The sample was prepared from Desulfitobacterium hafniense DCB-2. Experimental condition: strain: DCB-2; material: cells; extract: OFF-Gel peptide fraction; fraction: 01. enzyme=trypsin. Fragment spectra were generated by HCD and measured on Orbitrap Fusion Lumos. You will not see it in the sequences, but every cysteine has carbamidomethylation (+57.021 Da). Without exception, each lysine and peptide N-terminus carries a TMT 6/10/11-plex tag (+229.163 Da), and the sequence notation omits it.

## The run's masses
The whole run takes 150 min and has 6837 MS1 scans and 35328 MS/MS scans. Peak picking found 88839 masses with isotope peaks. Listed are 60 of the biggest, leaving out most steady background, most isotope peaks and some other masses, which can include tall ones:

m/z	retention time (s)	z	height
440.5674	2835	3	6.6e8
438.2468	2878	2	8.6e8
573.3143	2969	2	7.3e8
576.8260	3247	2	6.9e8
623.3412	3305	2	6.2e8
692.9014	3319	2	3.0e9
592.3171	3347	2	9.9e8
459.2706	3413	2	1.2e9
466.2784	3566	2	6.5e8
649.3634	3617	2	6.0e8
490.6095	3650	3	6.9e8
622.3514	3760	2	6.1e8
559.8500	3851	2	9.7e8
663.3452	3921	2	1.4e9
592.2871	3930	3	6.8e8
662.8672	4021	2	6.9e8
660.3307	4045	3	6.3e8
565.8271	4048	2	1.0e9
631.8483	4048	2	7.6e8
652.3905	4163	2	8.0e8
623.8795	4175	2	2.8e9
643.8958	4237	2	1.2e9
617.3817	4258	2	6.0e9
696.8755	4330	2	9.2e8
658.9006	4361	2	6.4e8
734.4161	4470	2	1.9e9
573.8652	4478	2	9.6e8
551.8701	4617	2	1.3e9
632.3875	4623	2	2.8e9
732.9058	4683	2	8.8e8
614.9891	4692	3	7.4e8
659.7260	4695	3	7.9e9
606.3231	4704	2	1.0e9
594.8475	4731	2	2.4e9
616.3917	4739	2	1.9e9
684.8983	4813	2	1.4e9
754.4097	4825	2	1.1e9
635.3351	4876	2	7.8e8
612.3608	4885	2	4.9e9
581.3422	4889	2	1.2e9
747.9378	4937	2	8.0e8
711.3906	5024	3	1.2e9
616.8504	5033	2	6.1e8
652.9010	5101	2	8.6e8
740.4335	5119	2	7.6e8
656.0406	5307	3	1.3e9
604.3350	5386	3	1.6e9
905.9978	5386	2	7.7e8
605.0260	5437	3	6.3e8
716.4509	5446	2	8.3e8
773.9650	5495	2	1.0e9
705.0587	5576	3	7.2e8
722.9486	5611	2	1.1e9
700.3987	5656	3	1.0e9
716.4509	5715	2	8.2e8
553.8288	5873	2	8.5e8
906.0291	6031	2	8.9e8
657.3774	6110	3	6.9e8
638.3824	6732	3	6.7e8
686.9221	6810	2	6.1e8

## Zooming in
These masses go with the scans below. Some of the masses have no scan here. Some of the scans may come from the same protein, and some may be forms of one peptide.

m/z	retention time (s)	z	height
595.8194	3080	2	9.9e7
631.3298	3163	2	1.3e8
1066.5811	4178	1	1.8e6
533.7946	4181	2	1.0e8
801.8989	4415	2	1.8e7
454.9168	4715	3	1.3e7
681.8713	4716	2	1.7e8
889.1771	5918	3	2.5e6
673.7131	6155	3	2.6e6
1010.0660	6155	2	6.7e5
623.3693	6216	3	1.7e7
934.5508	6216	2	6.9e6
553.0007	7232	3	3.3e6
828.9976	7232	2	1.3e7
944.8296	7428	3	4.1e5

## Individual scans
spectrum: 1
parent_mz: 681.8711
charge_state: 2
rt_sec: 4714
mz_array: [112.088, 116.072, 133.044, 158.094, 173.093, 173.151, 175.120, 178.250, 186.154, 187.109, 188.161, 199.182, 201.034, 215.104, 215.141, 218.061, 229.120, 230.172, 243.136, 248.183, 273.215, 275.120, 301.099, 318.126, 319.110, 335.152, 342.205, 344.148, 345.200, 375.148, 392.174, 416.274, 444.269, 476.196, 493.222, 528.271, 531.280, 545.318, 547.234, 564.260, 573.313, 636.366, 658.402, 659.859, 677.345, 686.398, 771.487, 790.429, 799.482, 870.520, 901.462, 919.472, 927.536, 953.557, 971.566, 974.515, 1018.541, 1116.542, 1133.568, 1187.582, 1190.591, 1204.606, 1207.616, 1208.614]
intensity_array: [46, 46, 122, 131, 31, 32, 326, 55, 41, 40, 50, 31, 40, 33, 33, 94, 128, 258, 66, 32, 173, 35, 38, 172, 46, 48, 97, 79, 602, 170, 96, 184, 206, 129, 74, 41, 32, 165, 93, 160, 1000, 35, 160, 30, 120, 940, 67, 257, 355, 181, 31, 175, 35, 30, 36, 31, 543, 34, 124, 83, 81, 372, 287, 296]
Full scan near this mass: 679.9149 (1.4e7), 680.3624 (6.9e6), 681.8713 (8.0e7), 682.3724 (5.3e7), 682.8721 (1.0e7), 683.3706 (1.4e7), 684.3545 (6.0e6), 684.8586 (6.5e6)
Candidates:
1. DVELIATGCR - confident
Peaks accounted for:
* 112.088 = Imm-R-NH3
* 133.044 = Imm-C(cam)
* 158.094 = y(1)-NH3+
* 173.093 = int(AT)
* 175.120 = y(1)+
* 215.141 = int(EL-CO)
* 218.061 = int(GC)
* 229.120 = int(VE)
* 230.172 = cleaved tag
* 243.136 = int(EL)
* 301.099 = int(TGC-H2O)
* 318.126 = y(2)-NH3+
* 319.110 = int(TGC)
* 335.152 = y(2)+
* 342.205 = int(VEL)
* 345.200 = b(1)+
* 375.148 = y(3)-NH3+
* 392.174 = y(3)+
* 416.274 = a(2)+
* 444.269 = b(2)+
* 476.196 = y(4)-NH3+
* 493.222 = y(4)+
* 545.318 = a(3)+
* 547.234 = y(5)-NH3+
* 564.260 = y(5)+
* 573.313 = b(3)+
* 658.402 = a(4)+
* 677.345 = y(6)+
* 686.398 = b(4)+
* 771.487 = a(5)+
* 790.429 = y(7)+
* 799.482 = b(5)+
* 870.520 = b(6)+
* 901.462 = y(8)-H2O+
* 919.472 = y(8)+
* 953.557 = b(7)-H2O+
* 971.566 = b(7)+
* 1018.541 = y(9)+

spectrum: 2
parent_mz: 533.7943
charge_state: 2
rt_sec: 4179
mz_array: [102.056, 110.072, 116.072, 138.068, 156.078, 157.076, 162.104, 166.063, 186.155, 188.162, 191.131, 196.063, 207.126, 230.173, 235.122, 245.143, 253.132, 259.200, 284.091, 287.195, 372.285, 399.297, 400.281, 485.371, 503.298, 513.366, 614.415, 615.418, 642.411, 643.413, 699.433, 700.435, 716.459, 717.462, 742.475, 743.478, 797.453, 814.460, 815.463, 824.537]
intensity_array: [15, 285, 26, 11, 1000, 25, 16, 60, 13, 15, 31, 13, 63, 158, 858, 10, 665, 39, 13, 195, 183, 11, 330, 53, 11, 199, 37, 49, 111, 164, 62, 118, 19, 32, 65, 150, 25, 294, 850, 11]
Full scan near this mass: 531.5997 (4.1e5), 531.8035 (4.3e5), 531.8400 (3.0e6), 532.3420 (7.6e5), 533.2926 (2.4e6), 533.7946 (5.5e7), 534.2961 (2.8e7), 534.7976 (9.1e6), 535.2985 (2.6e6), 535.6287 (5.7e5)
Candidates:
1. GLLEGDPH - confident
Peaks accounted for:
* 102.056 = Imm-E
* 110.072 = Imm-H
* 138.068 = y(1)-H2O+
* 156.078 = y(1)+
* 230.173 = cleaved tag
* 235.122 = y(2)-H2O+
* 253.132 = y(2)+
* 259.200 = a(1)+
* 287.195 = b(1)+
* 372.285 = a(2)+
* 400.281 = b(2)+
* 485.371 = a(3)+
* 513.366 = b(3)+
* 614.415 = a(4)+
* 642.411 = b(4)+
* 699.433 = b(5)+
* 814.460 = b(6)+

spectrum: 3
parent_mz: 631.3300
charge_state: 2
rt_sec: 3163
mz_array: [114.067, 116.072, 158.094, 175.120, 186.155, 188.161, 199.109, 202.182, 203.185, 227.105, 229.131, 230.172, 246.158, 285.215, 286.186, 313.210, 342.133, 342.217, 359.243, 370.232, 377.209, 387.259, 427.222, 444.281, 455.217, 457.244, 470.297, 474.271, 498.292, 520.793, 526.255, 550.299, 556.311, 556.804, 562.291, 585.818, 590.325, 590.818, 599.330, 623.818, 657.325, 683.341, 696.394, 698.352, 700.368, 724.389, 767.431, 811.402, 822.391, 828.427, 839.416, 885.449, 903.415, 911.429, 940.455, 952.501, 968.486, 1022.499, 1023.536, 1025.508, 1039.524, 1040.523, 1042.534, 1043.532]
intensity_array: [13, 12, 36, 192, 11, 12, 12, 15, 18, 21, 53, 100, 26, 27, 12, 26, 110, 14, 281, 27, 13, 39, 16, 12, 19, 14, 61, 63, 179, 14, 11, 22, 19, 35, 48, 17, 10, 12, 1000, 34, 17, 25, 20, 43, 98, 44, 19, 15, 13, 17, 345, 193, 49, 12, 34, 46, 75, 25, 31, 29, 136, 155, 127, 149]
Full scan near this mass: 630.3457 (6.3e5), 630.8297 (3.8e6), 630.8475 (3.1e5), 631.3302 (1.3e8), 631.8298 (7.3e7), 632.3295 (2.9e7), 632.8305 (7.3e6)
Candidates:
1. M[Oxidation]GQPEDIAR - confident
Peaks accounted for:
* 158.094 = y(1)-NH3+
* 175.120 = y(1)+
* 229.131 = y(2)-NH3+
* 230.172 = cleaved tag
* 246.158 = y(2)+
* 342.133 = int(PED)
* 342.217 = y(3)-NH3+
* 359.243 = y(3)+
* 370.232 = b(2)-CH4SO+
* 377.209 = b(1)+
* 455.217 = int(PEDI)
* 457.244 = y(4)-NH3+
* 474.271 = y(4)+
* 498.292 = b(3)-CH4SO+
* 526.255 = int(PEDIA)
* 562.291 = b(3)+
* 599.330 = parent-CH4SO++
* 683.341 = y(6)-NH3+
* 700.368 = y(6)+
* 724.389 = b(5)-CH4SO+
* 811.402 = y(7)-NH3+
* 828.427 = y(7)+
* 839.416 = b(6)-CH4SO+
* 885.449 = y(8)+
* 903.415 = b(6)+
* 952.501 = b(7)-CH4SO+
* 1023.536 = b(8)-CH4SO+

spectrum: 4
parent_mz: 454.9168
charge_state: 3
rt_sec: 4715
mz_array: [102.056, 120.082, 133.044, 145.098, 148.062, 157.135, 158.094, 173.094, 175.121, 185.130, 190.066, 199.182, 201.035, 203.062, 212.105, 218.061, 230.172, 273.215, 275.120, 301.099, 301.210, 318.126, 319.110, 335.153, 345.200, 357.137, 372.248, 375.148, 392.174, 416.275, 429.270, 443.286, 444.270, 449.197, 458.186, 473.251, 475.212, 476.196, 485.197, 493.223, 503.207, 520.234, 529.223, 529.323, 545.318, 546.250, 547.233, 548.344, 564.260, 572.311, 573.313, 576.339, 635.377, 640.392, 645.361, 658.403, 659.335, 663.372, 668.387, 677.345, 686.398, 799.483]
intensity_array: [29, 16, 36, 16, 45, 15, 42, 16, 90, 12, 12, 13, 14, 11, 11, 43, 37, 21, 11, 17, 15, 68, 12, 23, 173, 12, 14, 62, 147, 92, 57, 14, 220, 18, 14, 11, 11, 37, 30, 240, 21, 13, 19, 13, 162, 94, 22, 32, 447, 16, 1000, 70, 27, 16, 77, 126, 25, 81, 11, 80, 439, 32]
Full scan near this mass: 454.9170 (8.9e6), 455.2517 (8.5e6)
The same neutral mass as scan 1, in a different charge state and at about the same time. Shared peaks include scan 1's b(4)+, b(5)+, y(1)+, y(2)+, y(3)+, y(4)+, y(5)+ and y(6)+.
Candidates:
1. DVELIATGCR - confident
Peaks accounted for:
* 102.056 = Imm-E
* 133.044 = Imm-C(cam)
* 145.098 = int(AT-CO)
* 157.135 = int(IA-CO)
* 158.094 = y(1)-NH3+
* 173.094 = int(AT)
* 175.121 = y(1)+
* 185.130 = int(IA)
* 190.066 = int(GC-CO)
* 218.061 = int(GC)
* 230.172 = cleaved tag
* 301.099 = int(TGC-H2O)
* 318.126 = y(2)-NH3+
* 319.110 = int(TGC)
* 335.153 = y(2)+
* 345.200 = b(1)+
* 375.148 = y(3)-NH3+
* 392.174 = y(3)+
* 416.275 = a(2)+
* 444.270 = b(2)+
* 475.212 = y(4)-H2O+
* 476.196 = y(4)-NH3+
* 493.223 = y(4)+
* 545.318 = a(3)+
* 546.250 = y(5)-H2O+
* 547.233 = y(5)-NH3+
* 564.260 = y(5)+
* 573.313 = b(3)+
* 658.403 = a(4)+
* 659.335 = y(6)-H2O+
* 668.387 = b(4)-H2O+
* 677.345 = y(6)+
* 686.398 = b(4)+
* 799.483 = b(5)+

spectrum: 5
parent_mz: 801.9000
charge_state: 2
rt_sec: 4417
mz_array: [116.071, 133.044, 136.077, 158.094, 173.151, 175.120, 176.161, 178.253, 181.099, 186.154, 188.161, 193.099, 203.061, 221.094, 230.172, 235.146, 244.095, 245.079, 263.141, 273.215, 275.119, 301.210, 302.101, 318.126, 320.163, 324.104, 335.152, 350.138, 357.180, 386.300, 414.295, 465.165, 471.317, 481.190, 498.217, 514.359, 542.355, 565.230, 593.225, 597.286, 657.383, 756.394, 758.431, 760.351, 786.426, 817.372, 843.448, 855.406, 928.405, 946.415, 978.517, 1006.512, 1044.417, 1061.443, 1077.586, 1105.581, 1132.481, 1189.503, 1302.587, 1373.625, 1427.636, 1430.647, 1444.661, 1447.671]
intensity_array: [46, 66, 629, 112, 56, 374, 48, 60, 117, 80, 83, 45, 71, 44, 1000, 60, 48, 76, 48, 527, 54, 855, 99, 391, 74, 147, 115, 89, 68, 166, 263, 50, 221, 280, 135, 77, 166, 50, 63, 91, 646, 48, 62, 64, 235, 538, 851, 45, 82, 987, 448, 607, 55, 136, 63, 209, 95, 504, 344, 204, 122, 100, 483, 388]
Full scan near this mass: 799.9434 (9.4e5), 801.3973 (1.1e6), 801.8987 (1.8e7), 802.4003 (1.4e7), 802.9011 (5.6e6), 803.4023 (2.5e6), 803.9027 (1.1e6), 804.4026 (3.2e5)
Candidates:
1. AIGADEGYVYCR - confident
Peaks accounted for:
* 133.044 = Imm-C(cam)
* 136.077 = Imm-Y
* 158.094 = y(1)-NH3+
* 175.120 = y(1)+
* 193.099 = int(GY-CO)
* 221.094 = int(GY)
* 230.172 = cleaved tag
* 235.146 = int(YV-CO)
* 244.095 = int(GAD)
* 245.079 = int(DE)
* 263.141 = int(YV)
* 273.215 = a(1)+
* 301.210 = b(1)+
* 302.101 = int(DEG)
* 318.126 = y(2)-NH3+
* 320.163 = int(GYV)
* 324.104 = int(YC)
* 335.152 = y(2)+
* 350.138 = int(EGY)
* 357.180 = int(IGAD)
* 386.300 = a(2)+
* 414.295 = b(2)+
* 465.165 = int(DEGY)
* 471.317 = b(3)+
* 481.190 = y(3)-NH3+
* 498.217 = y(3)+
* 514.359 = a(4)+
* 542.355 = b(4)+
* 597.286 = y(4)+
* 657.383 = b(5)+
* 758.431 = a(6)+
* 760.351 = y(5)+
* 786.426 = b(6)+
* 817.372 = y(6)+
* 843.448 = b(7)+
* 928.405 = y(7)-H2O+
* 946.415 = y(7)+
* 978.517 = a(8)+
* 1006.512 = b(8)+
* 1044.417 = y(8)-NH3+
* 1061.443 = y(8)+
* 1077.586 = a(9)+
* 1105.581 = b(9)+
* 1132.481 = y(9)+
* 1189.503 = y(10)+
* 1302.587 = y(11)+

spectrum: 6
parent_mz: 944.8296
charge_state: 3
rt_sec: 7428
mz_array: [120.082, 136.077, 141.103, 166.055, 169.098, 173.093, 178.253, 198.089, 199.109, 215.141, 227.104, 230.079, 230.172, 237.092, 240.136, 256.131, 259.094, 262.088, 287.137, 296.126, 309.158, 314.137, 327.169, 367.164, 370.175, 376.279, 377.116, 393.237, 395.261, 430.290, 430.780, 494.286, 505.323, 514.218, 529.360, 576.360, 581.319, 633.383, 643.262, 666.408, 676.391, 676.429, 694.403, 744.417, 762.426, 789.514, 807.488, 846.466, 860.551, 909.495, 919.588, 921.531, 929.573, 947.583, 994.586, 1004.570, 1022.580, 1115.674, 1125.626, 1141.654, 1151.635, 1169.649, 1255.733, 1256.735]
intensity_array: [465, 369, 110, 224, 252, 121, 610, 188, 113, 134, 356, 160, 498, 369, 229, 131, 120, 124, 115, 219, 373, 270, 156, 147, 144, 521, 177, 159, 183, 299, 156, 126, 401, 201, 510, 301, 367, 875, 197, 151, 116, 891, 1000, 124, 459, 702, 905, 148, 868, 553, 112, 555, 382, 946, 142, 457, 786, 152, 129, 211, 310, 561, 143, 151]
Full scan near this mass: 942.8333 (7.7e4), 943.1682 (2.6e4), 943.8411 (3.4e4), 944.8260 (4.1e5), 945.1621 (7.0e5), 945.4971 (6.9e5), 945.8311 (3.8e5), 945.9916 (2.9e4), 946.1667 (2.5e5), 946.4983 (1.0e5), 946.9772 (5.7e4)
Candidates:
1. TVVFLASPAASYITGQTLAVDGGM[Oxidation]AM[Oxidation] - fairly confident
Peaks accounted for:
* 120.082 = Imm-F
* 136.077 = Imm-Y
* 166.055 = y(1)+
* 173.093 = y(2)-CH4SO+
* 230.079 = int(DGG)
* 230.172 = cleaved tag
* 237.092 = y(2)+
* 240.136 = int(PAA)
* 256.131 = int(ASP)
* 262.088 = int(GGM[Oxidation])
* 287.137 = int(TGQ)
* 327.169 = int(ASPA)
* 377.116 = int(DGGM[Oxidation])
* 430.290 = b(2)+
* 529.360 = b(3)+
* 676.429 = b(4)+
* 789.514 = b(5)+
* 860.551 = b(6)+
* 919.588 = a(7)+
* 929.573 = b(7)-H2O+
* 947.583 = b(7)+
* 1115.674 = b(9)+
* 1255.733 = b(11)-H2O+
* 1256.735 = b(11)-H2O+ M+1
Likely co-fragmented peptide: YTSLINTFPESAEELFEGAEK, charge 3, m/z 945.17; its peaks: y(1)+ 376.279, b(2)+ 494.286, y(2)+ 505.323, y(3)+ 576.360, b(3)+ 581.319, y(4)+ 633.383, b(4)+ 694.403, y(5)+ 762.426, b(5)+ 807.488, y(6)+ 909.495, b(6)+ 921.531, b(7)+ 1022.580, b(8)+ 1169.649

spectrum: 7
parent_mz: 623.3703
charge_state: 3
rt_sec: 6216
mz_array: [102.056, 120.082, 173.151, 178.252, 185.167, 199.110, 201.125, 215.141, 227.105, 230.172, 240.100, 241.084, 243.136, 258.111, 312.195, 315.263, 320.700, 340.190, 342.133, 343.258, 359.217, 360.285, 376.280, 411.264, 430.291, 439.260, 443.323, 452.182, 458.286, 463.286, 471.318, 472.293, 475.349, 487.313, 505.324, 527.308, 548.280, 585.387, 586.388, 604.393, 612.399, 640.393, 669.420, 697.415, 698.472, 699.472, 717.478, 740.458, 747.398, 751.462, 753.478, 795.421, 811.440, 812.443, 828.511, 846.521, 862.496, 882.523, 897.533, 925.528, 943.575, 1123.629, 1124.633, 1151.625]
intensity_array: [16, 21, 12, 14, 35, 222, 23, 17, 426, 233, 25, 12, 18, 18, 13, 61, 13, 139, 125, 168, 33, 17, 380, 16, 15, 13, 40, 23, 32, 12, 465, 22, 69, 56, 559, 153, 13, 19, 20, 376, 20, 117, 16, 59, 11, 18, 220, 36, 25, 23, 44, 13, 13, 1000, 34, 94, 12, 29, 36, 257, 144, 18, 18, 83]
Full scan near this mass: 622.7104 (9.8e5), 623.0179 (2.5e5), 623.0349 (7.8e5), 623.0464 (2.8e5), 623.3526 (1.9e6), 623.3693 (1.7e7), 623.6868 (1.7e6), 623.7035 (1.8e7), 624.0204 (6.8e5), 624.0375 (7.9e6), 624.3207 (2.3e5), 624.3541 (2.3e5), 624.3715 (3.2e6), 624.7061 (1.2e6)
Candidates:
1. IQPEDIPELVEK - confident
Peaks accounted for:
* 102.056 = Imm-E
* 199.110 = int(PE-CO)
* 215.141 = int(EL-CO)
* 227.105 = int(PE)
* 230.172 = cleaved tag
* 243.136 = int(EL)
* 315.263 = a(1)+
* 340.190 = int(IPE)
* 342.133 = int(PED)
* 343.258 = b(1)+
* 376.280 = y(1)+
* 439.260 = int(PELV)
* 443.323 = a(2)+
* 463.286 = y(6)-H2O++
* 471.318 = b(2)+
* 472.293 = y(6)++
* 487.313 = y(2)-H2O+
* 505.324 = y(2)+
* 586.388 = y(3)-H2O+
* 604.393 = y(3)+
* 669.420 = a(4)+
* 697.415 = b(4)+
* 699.472 = y(4)-H2O+
* 717.478 = y(4)+
* 795.421 = b(5)-NH3+
* 812.443 = b(5)+
* 828.511 = y(5)-H2O+
* 846.521 = y(5)+
* 897.533 = a(6)+
* 925.528 = b(6)+
* 943.575 = y(6)+
* 1123.629 = a(8)+
* 1124.633 = a(8)+ M+1
* 1151.625 = b(8)+

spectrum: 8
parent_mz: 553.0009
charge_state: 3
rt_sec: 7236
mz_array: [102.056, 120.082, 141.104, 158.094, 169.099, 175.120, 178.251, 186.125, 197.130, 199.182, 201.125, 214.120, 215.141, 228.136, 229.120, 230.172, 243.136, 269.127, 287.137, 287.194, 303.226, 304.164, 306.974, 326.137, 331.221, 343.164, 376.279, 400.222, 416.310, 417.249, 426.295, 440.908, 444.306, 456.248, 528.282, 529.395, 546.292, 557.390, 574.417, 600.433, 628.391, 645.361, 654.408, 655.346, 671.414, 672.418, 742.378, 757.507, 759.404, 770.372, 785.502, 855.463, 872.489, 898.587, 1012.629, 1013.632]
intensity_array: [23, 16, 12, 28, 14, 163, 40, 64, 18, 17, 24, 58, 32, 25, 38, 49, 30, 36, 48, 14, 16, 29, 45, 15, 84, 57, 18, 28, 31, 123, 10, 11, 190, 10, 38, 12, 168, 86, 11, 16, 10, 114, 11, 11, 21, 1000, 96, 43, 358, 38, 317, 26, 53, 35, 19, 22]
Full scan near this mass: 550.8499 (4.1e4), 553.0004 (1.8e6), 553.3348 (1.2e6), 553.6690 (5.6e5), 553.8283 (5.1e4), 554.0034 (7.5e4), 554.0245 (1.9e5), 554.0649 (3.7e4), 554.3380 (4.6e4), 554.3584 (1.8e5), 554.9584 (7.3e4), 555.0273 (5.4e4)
Candidates:
1. TIIDLINVEIER - confident
Peaks accounted for:
* 102.056 = Imm-E
* 158.094 = y(1)-NH3+
* 175.120 = y(1)+
* 186.125 = int(NV-CO)
* 201.125 = int(ID-CO)
* 214.120 = int(NV)
* 215.141 = int(EI-CO)
* 228.136 = int(IN)
* 229.120 = int(ID)
* 230.172 = cleaved tag
* 243.136 = int(EI)
* 287.137 = y(2)-NH3+
* 303.226 = a(1)+
* 304.164 = y(2)+
* 331.221 = b(1)+
* 343.164 = int(NVE)
* 400.222 = y(3)-NH3+
* 416.310 = a(2)+
* 417.249 = y(3)+
* 426.295 = b(2)-H2O+
* 444.306 = b(2)+
* 456.248 = int(DLIN)
* 528.282 = y(4)-H2O+
* 529.395 = a(3)+
* 546.292 = y(4)+
* 557.390 = b(3)+
* 645.361 = y(5)+
* 654.408 = b(4)-H2O+
* 672.418 = b(4)+
* 742.378 = y(6)-NH3+
* 757.507 = a(5)+
* 759.404 = y(6)+
* 785.502 = b(5)+
* 855.463 = y(7)-NH3+
* 872.489 = y(7)+
* 898.587 = b(6)+
* 1012.629 = b(7)+
* 1013.632 = b(7)+ M+1

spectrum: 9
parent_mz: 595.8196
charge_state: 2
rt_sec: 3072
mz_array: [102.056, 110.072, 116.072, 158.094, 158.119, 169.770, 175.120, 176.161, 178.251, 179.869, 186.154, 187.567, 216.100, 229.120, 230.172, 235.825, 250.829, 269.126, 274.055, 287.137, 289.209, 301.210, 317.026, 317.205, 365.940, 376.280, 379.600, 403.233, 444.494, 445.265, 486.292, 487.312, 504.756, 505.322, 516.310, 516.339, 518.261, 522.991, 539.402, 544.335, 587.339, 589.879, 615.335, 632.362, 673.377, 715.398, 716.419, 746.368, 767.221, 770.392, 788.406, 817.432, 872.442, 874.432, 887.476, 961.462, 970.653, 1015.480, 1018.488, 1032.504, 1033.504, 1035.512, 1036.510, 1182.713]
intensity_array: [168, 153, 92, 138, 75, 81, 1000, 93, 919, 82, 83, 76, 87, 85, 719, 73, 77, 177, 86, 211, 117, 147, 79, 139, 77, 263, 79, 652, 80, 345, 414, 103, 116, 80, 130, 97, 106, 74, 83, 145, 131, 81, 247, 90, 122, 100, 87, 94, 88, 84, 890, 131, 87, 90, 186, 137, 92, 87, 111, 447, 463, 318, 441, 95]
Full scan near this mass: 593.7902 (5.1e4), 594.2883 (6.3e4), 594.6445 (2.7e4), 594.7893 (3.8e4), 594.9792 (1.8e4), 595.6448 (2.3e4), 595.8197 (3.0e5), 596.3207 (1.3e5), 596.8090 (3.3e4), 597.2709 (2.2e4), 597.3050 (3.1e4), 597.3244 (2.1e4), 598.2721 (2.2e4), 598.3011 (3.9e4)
Candidates:
1. SQVEDVER - confident
Peaks accounted for:
* 102.056 = Imm-E
* 158.094 = y(1)-NH3+
* 175.120 = y(1)+
* 230.172 = cleaved tag
* 287.137 = y(2)-NH3+
* 289.209 = a(1)+
* 317.205 = b(1)+
* 403.233 = y(3)+
* 445.265 = b(2)+
* 516.339 = a(3)+
* 518.261 = y(4)+
* 544.335 = b(3)+
* 673.377 = b(4)+
* 746.368 = y(6)+
* 770.392 = b(5)-H2O+
* 788.406 = b(5)+
* 874.432 = y(7)+
* 887.476 = b(6)+

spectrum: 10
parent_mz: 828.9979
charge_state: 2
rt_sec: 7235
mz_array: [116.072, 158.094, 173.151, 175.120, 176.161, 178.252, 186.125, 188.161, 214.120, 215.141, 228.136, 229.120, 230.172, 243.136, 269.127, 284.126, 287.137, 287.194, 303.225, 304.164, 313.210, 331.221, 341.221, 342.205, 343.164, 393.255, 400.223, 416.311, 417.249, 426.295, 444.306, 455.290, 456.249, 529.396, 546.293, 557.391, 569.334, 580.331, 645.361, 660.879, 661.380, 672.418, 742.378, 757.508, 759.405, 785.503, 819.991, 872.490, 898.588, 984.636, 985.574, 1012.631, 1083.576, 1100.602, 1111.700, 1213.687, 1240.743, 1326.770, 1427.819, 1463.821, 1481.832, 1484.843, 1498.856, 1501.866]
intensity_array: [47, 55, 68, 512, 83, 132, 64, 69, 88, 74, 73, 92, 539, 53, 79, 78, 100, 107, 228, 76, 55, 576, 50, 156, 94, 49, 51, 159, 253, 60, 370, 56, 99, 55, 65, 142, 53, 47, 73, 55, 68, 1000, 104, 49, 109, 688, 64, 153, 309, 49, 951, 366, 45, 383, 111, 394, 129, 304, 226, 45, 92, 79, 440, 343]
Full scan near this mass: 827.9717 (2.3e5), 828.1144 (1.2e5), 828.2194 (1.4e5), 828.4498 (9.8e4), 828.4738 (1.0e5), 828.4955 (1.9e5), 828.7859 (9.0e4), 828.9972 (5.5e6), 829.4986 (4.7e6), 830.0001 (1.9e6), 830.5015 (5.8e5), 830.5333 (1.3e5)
The same neutral mass as scan 8, in a different charge state and at about the same time. The peaks in common include scan 8's b(7)+, y(1)+, y(2)+, y(3)+, y(4)+, y(5)+, y(6)+ and y(7)+.
Candidates:
1. TIIDLINVEIER - confident
Peaks accounted for:
* 158.094 = y(1)-NH3+
* 175.120 = y(1)+
* 186.125 = int(NV-CO)
* 214.120 = int(NV)
* 215.141 = int(EI-CO)
* 228.136 = int(IN)
* 229.120 = int(ID)
* 230.172 = cleaved tag
* 243.136 = int(EI)
* 287.137 = y(2)-NH3+
* 303.225 = a(1)+
* 304.164 = y(2)+
* 331.221 = b(1)+
* 341.221 = int(LIN)
* 342.205 = int(IID)
* 343.164 = int(NVE)
* 400.223 = y(3)-NH3+
* 416.311 = a(2)+
* 417.249 = y(3)+
* 426.295 = b(2)-H2O+
* 444.306 = b(2)+
* 455.290 = int(IIDL)
* 456.249 = int(DLIN)
* 529.396 = a(3)+
* 546.293 = y(4)+
* 557.391 = b(3)+
* 645.361 = y(5)+
* 672.418 = b(4)+
* 742.378 = y(6)-NH3+
* 757.508 = a(5)+
* 759.405 = y(6)+
* 785.503 = b(5)+
* 819.991 = parent-H2O++
* 872.490 = y(7)+
* 898.588 = b(6)+
* 984.636 = a(7)+
* 985.574 = y(8)+
* 1012.631 = b(7)+
* 1083.576 = y(9)-NH3+
* 1100.602 = y(9)+
* 1111.700 = b(8)+
* 1213.687 = y(10)+
* 1240.743 = b(9)+
* 1326.770 = y(11)+

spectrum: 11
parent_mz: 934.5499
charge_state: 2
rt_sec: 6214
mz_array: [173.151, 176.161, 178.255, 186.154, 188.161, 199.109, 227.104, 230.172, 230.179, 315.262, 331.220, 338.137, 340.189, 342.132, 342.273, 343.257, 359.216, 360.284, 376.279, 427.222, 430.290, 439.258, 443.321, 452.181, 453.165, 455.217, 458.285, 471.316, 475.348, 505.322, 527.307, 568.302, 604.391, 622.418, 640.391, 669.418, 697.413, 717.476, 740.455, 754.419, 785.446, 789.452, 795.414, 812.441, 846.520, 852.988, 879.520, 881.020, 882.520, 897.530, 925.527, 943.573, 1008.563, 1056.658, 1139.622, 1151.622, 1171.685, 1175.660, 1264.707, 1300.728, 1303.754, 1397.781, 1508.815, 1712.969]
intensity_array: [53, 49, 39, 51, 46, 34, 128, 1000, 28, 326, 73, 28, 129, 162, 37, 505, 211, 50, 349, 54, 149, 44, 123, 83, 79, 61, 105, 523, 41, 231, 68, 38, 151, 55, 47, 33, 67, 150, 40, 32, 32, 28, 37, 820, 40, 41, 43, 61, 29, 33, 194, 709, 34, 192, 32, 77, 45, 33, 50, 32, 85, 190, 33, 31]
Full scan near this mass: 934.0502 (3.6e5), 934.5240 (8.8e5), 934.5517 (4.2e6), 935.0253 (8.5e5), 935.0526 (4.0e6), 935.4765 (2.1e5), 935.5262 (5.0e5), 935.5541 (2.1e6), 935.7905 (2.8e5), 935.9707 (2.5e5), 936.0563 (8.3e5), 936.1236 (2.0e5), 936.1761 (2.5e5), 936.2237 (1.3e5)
The same neutral mass as scan 7, at another charge and at about the same time. The peaks in common include that scan's b(6)+, b(8)+, y(1)+, y(2)+, y(3)+, y(4)+, y(5)+ and y(6)+.
Candidates:
1. IQPEDIPELVEK - confident
Peaks accounted for:
* 199.109 = int(PE-CO)
* 227.104 = int(PE)
* 230.172 = cleaved tag
* 315.262 = a(1)+
* 340.189 = int(IPE)
* 342.132 = int(PED)
* 343.257 = b(1)+
* 376.279 = y(1)+
* 439.258 = int(PELV)
* 443.321 = a(2)+
* 455.217 = int(PEDI)
* 471.316 = b(2)+
* 505.322 = y(2)+
* 568.302 = int(PELVE)
* 604.391 = y(3)+
* 669.418 = a(4)+
* 697.413 = b(4)+
* 717.476 = y(4)+
* 754.419 = y(11)-H2O++
* 795.414 = b(5)-NH3+
* 812.441 = b(5)+
* 846.520 = y(5)+
* 897.530 = a(6)+
* 925.527 = b(6)+
* 943.573 = y(6)+
* 1056.658 = y(7)+
* 1151.622 = b(8)+
* 1171.685 = y(8)+
* 1264.707 = b(9)+
* 1300.728 = y(9)+
* 1397.781 = y(10)+
* 1508.815 = y(11)-NH3+

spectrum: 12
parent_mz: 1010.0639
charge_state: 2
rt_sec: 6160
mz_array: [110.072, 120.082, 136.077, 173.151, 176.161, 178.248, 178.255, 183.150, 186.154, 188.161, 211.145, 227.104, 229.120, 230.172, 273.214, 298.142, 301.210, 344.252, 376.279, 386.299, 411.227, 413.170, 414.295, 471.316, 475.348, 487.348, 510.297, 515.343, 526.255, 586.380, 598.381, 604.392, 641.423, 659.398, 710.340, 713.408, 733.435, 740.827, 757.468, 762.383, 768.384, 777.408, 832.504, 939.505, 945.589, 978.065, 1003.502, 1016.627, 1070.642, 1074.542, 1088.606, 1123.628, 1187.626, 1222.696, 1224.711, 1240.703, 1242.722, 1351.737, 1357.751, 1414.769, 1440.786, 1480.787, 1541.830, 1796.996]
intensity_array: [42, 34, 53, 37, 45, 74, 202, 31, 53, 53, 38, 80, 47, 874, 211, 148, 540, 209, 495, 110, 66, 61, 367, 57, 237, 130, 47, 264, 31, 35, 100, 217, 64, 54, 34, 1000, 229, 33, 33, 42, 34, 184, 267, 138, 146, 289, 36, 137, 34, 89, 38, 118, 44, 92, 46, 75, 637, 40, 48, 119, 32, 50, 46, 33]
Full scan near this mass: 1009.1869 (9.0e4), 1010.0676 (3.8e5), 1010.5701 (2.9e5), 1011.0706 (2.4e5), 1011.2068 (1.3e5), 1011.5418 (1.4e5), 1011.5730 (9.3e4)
Candidates:
1. ALTM[Oxidation]DPEAIVEEVK - confident
Peaks accounted for:
* 227.104 = int(PE)
* 229.120 = int(VE)
* 230.172 = cleaved tag
* 273.214 = a(1)+
* 298.142 = int(PEA)
* 301.210 = b(1)+
* 376.279 = y(1)+
* 386.299 = a(2)+
* 411.227 = int(PEAI)
* 413.170 = int(DPEA)
* 414.295 = b(2)+
* 475.348 = y(2)+
* 487.348 = a(3)+
* 510.297 = int(PEAIV)
* 515.343 = b(3)+
* 586.380 = y(3)-H2O+
* 598.381 = b(4)-CH4SO+
* 604.392 = y(3)+
* 713.408 = b(5)-CH4SO+
* 733.435 = y(4)+
* 777.408 = b(5)+
* 832.504 = y(5)+
* 939.505 = b(7)-CH4SO+
* 945.589 = y(6)+
* 978.065 = parent-CH4SO++
* 1003.502 = b(7)+
* 1016.627 = y(7)+
* 1074.542 = b(8)+
* 1123.628 = b(9)-CH4SO+
* 1187.626 = b(9)+
* 1222.696 = b(10)-CH4SO+
* 1224.711 = y(9)-H2O+
* 1242.722 = y(9)+
* 1351.737 = b(11)-CH4SO+
* 1357.751 = y(10)+
* 1440.786 = y(11)-CH4SO+
* 1480.787 = b(12)-CH4SO+
* 1541.830 = y(12)-CH4SO+

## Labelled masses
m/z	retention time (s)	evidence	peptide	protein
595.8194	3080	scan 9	SQVEDVER	3-oxoacyl-[acyl-carrier-protein] reductase (B8FRS3)
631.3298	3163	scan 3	M[Oxidation]GQPEDIAR	3-oxoacyl-[acyl-carrier-protein] reductase (B8FRS3)
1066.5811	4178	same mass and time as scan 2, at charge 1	GLLEGDPH	NADH dehydrogenase (Quinone) (B8FNS8)
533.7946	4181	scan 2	GLLEGDPH	NADH dehydrogenase (Quinone) (B8FNS8)
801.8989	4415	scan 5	AIGADEGYVYCR	NADH dehydrogenase (Quinone) (B8FNS8)
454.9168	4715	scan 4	DVELIATGCR	NADH dehydrogenase (Quinone) (B8FNS8)
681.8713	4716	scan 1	DVELIATGCR	NADH dehydrogenase (Quinone) (B8FNS8)
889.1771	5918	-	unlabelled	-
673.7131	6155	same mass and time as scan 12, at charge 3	ALTM[Oxidation]DPEAIVEEVK	NADH dehydrogenase (Quinone) (B8FNS8)
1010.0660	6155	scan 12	ALTM[Oxidation]DPEAIVEEVK	NADH dehydrogenase (Quinone) (B8FNS8)
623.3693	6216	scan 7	IQPEDIPELVEK	NADH dehydrogenase (Quinone) (B8FNS8)
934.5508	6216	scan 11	IQPEDIPELVEK	NADH dehydrogenase (Quinone) (B8FNS8)
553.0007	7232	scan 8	TIIDLINVEIER	NADH dehydrogenase (Quinone) (B8FNS8)
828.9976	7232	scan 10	TIIDLINVEIER	NADH dehydrogenase (Quinone) (B8FNS8)
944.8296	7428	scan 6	TVVFLASPAASYITGQTLAVDGGM[Oxidation]AM[Oxidation]	3-oxoacyl-[acyl-carrier-protein] reductase (B8FRS3)

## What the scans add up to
- Scans 1, 2, 4, 5, 7, 8, 10, 11 and 12: 6 peptides of NADH dehydrogenase (Quinone) (Dhaf_1397, B8FNS8). These scans cover residues 24-35, 41-50, 71-82, 147-160, 207-214 and 226-237 of its 597 residues.
- Scans 3, 6 and 9: 3 peptides of 3-oxoacyl-[acyl-carrier-protein] reductase (Dhaf_3817, B8FRS3). These scans cover residues 65-72 and 213-247 of its 247 residues.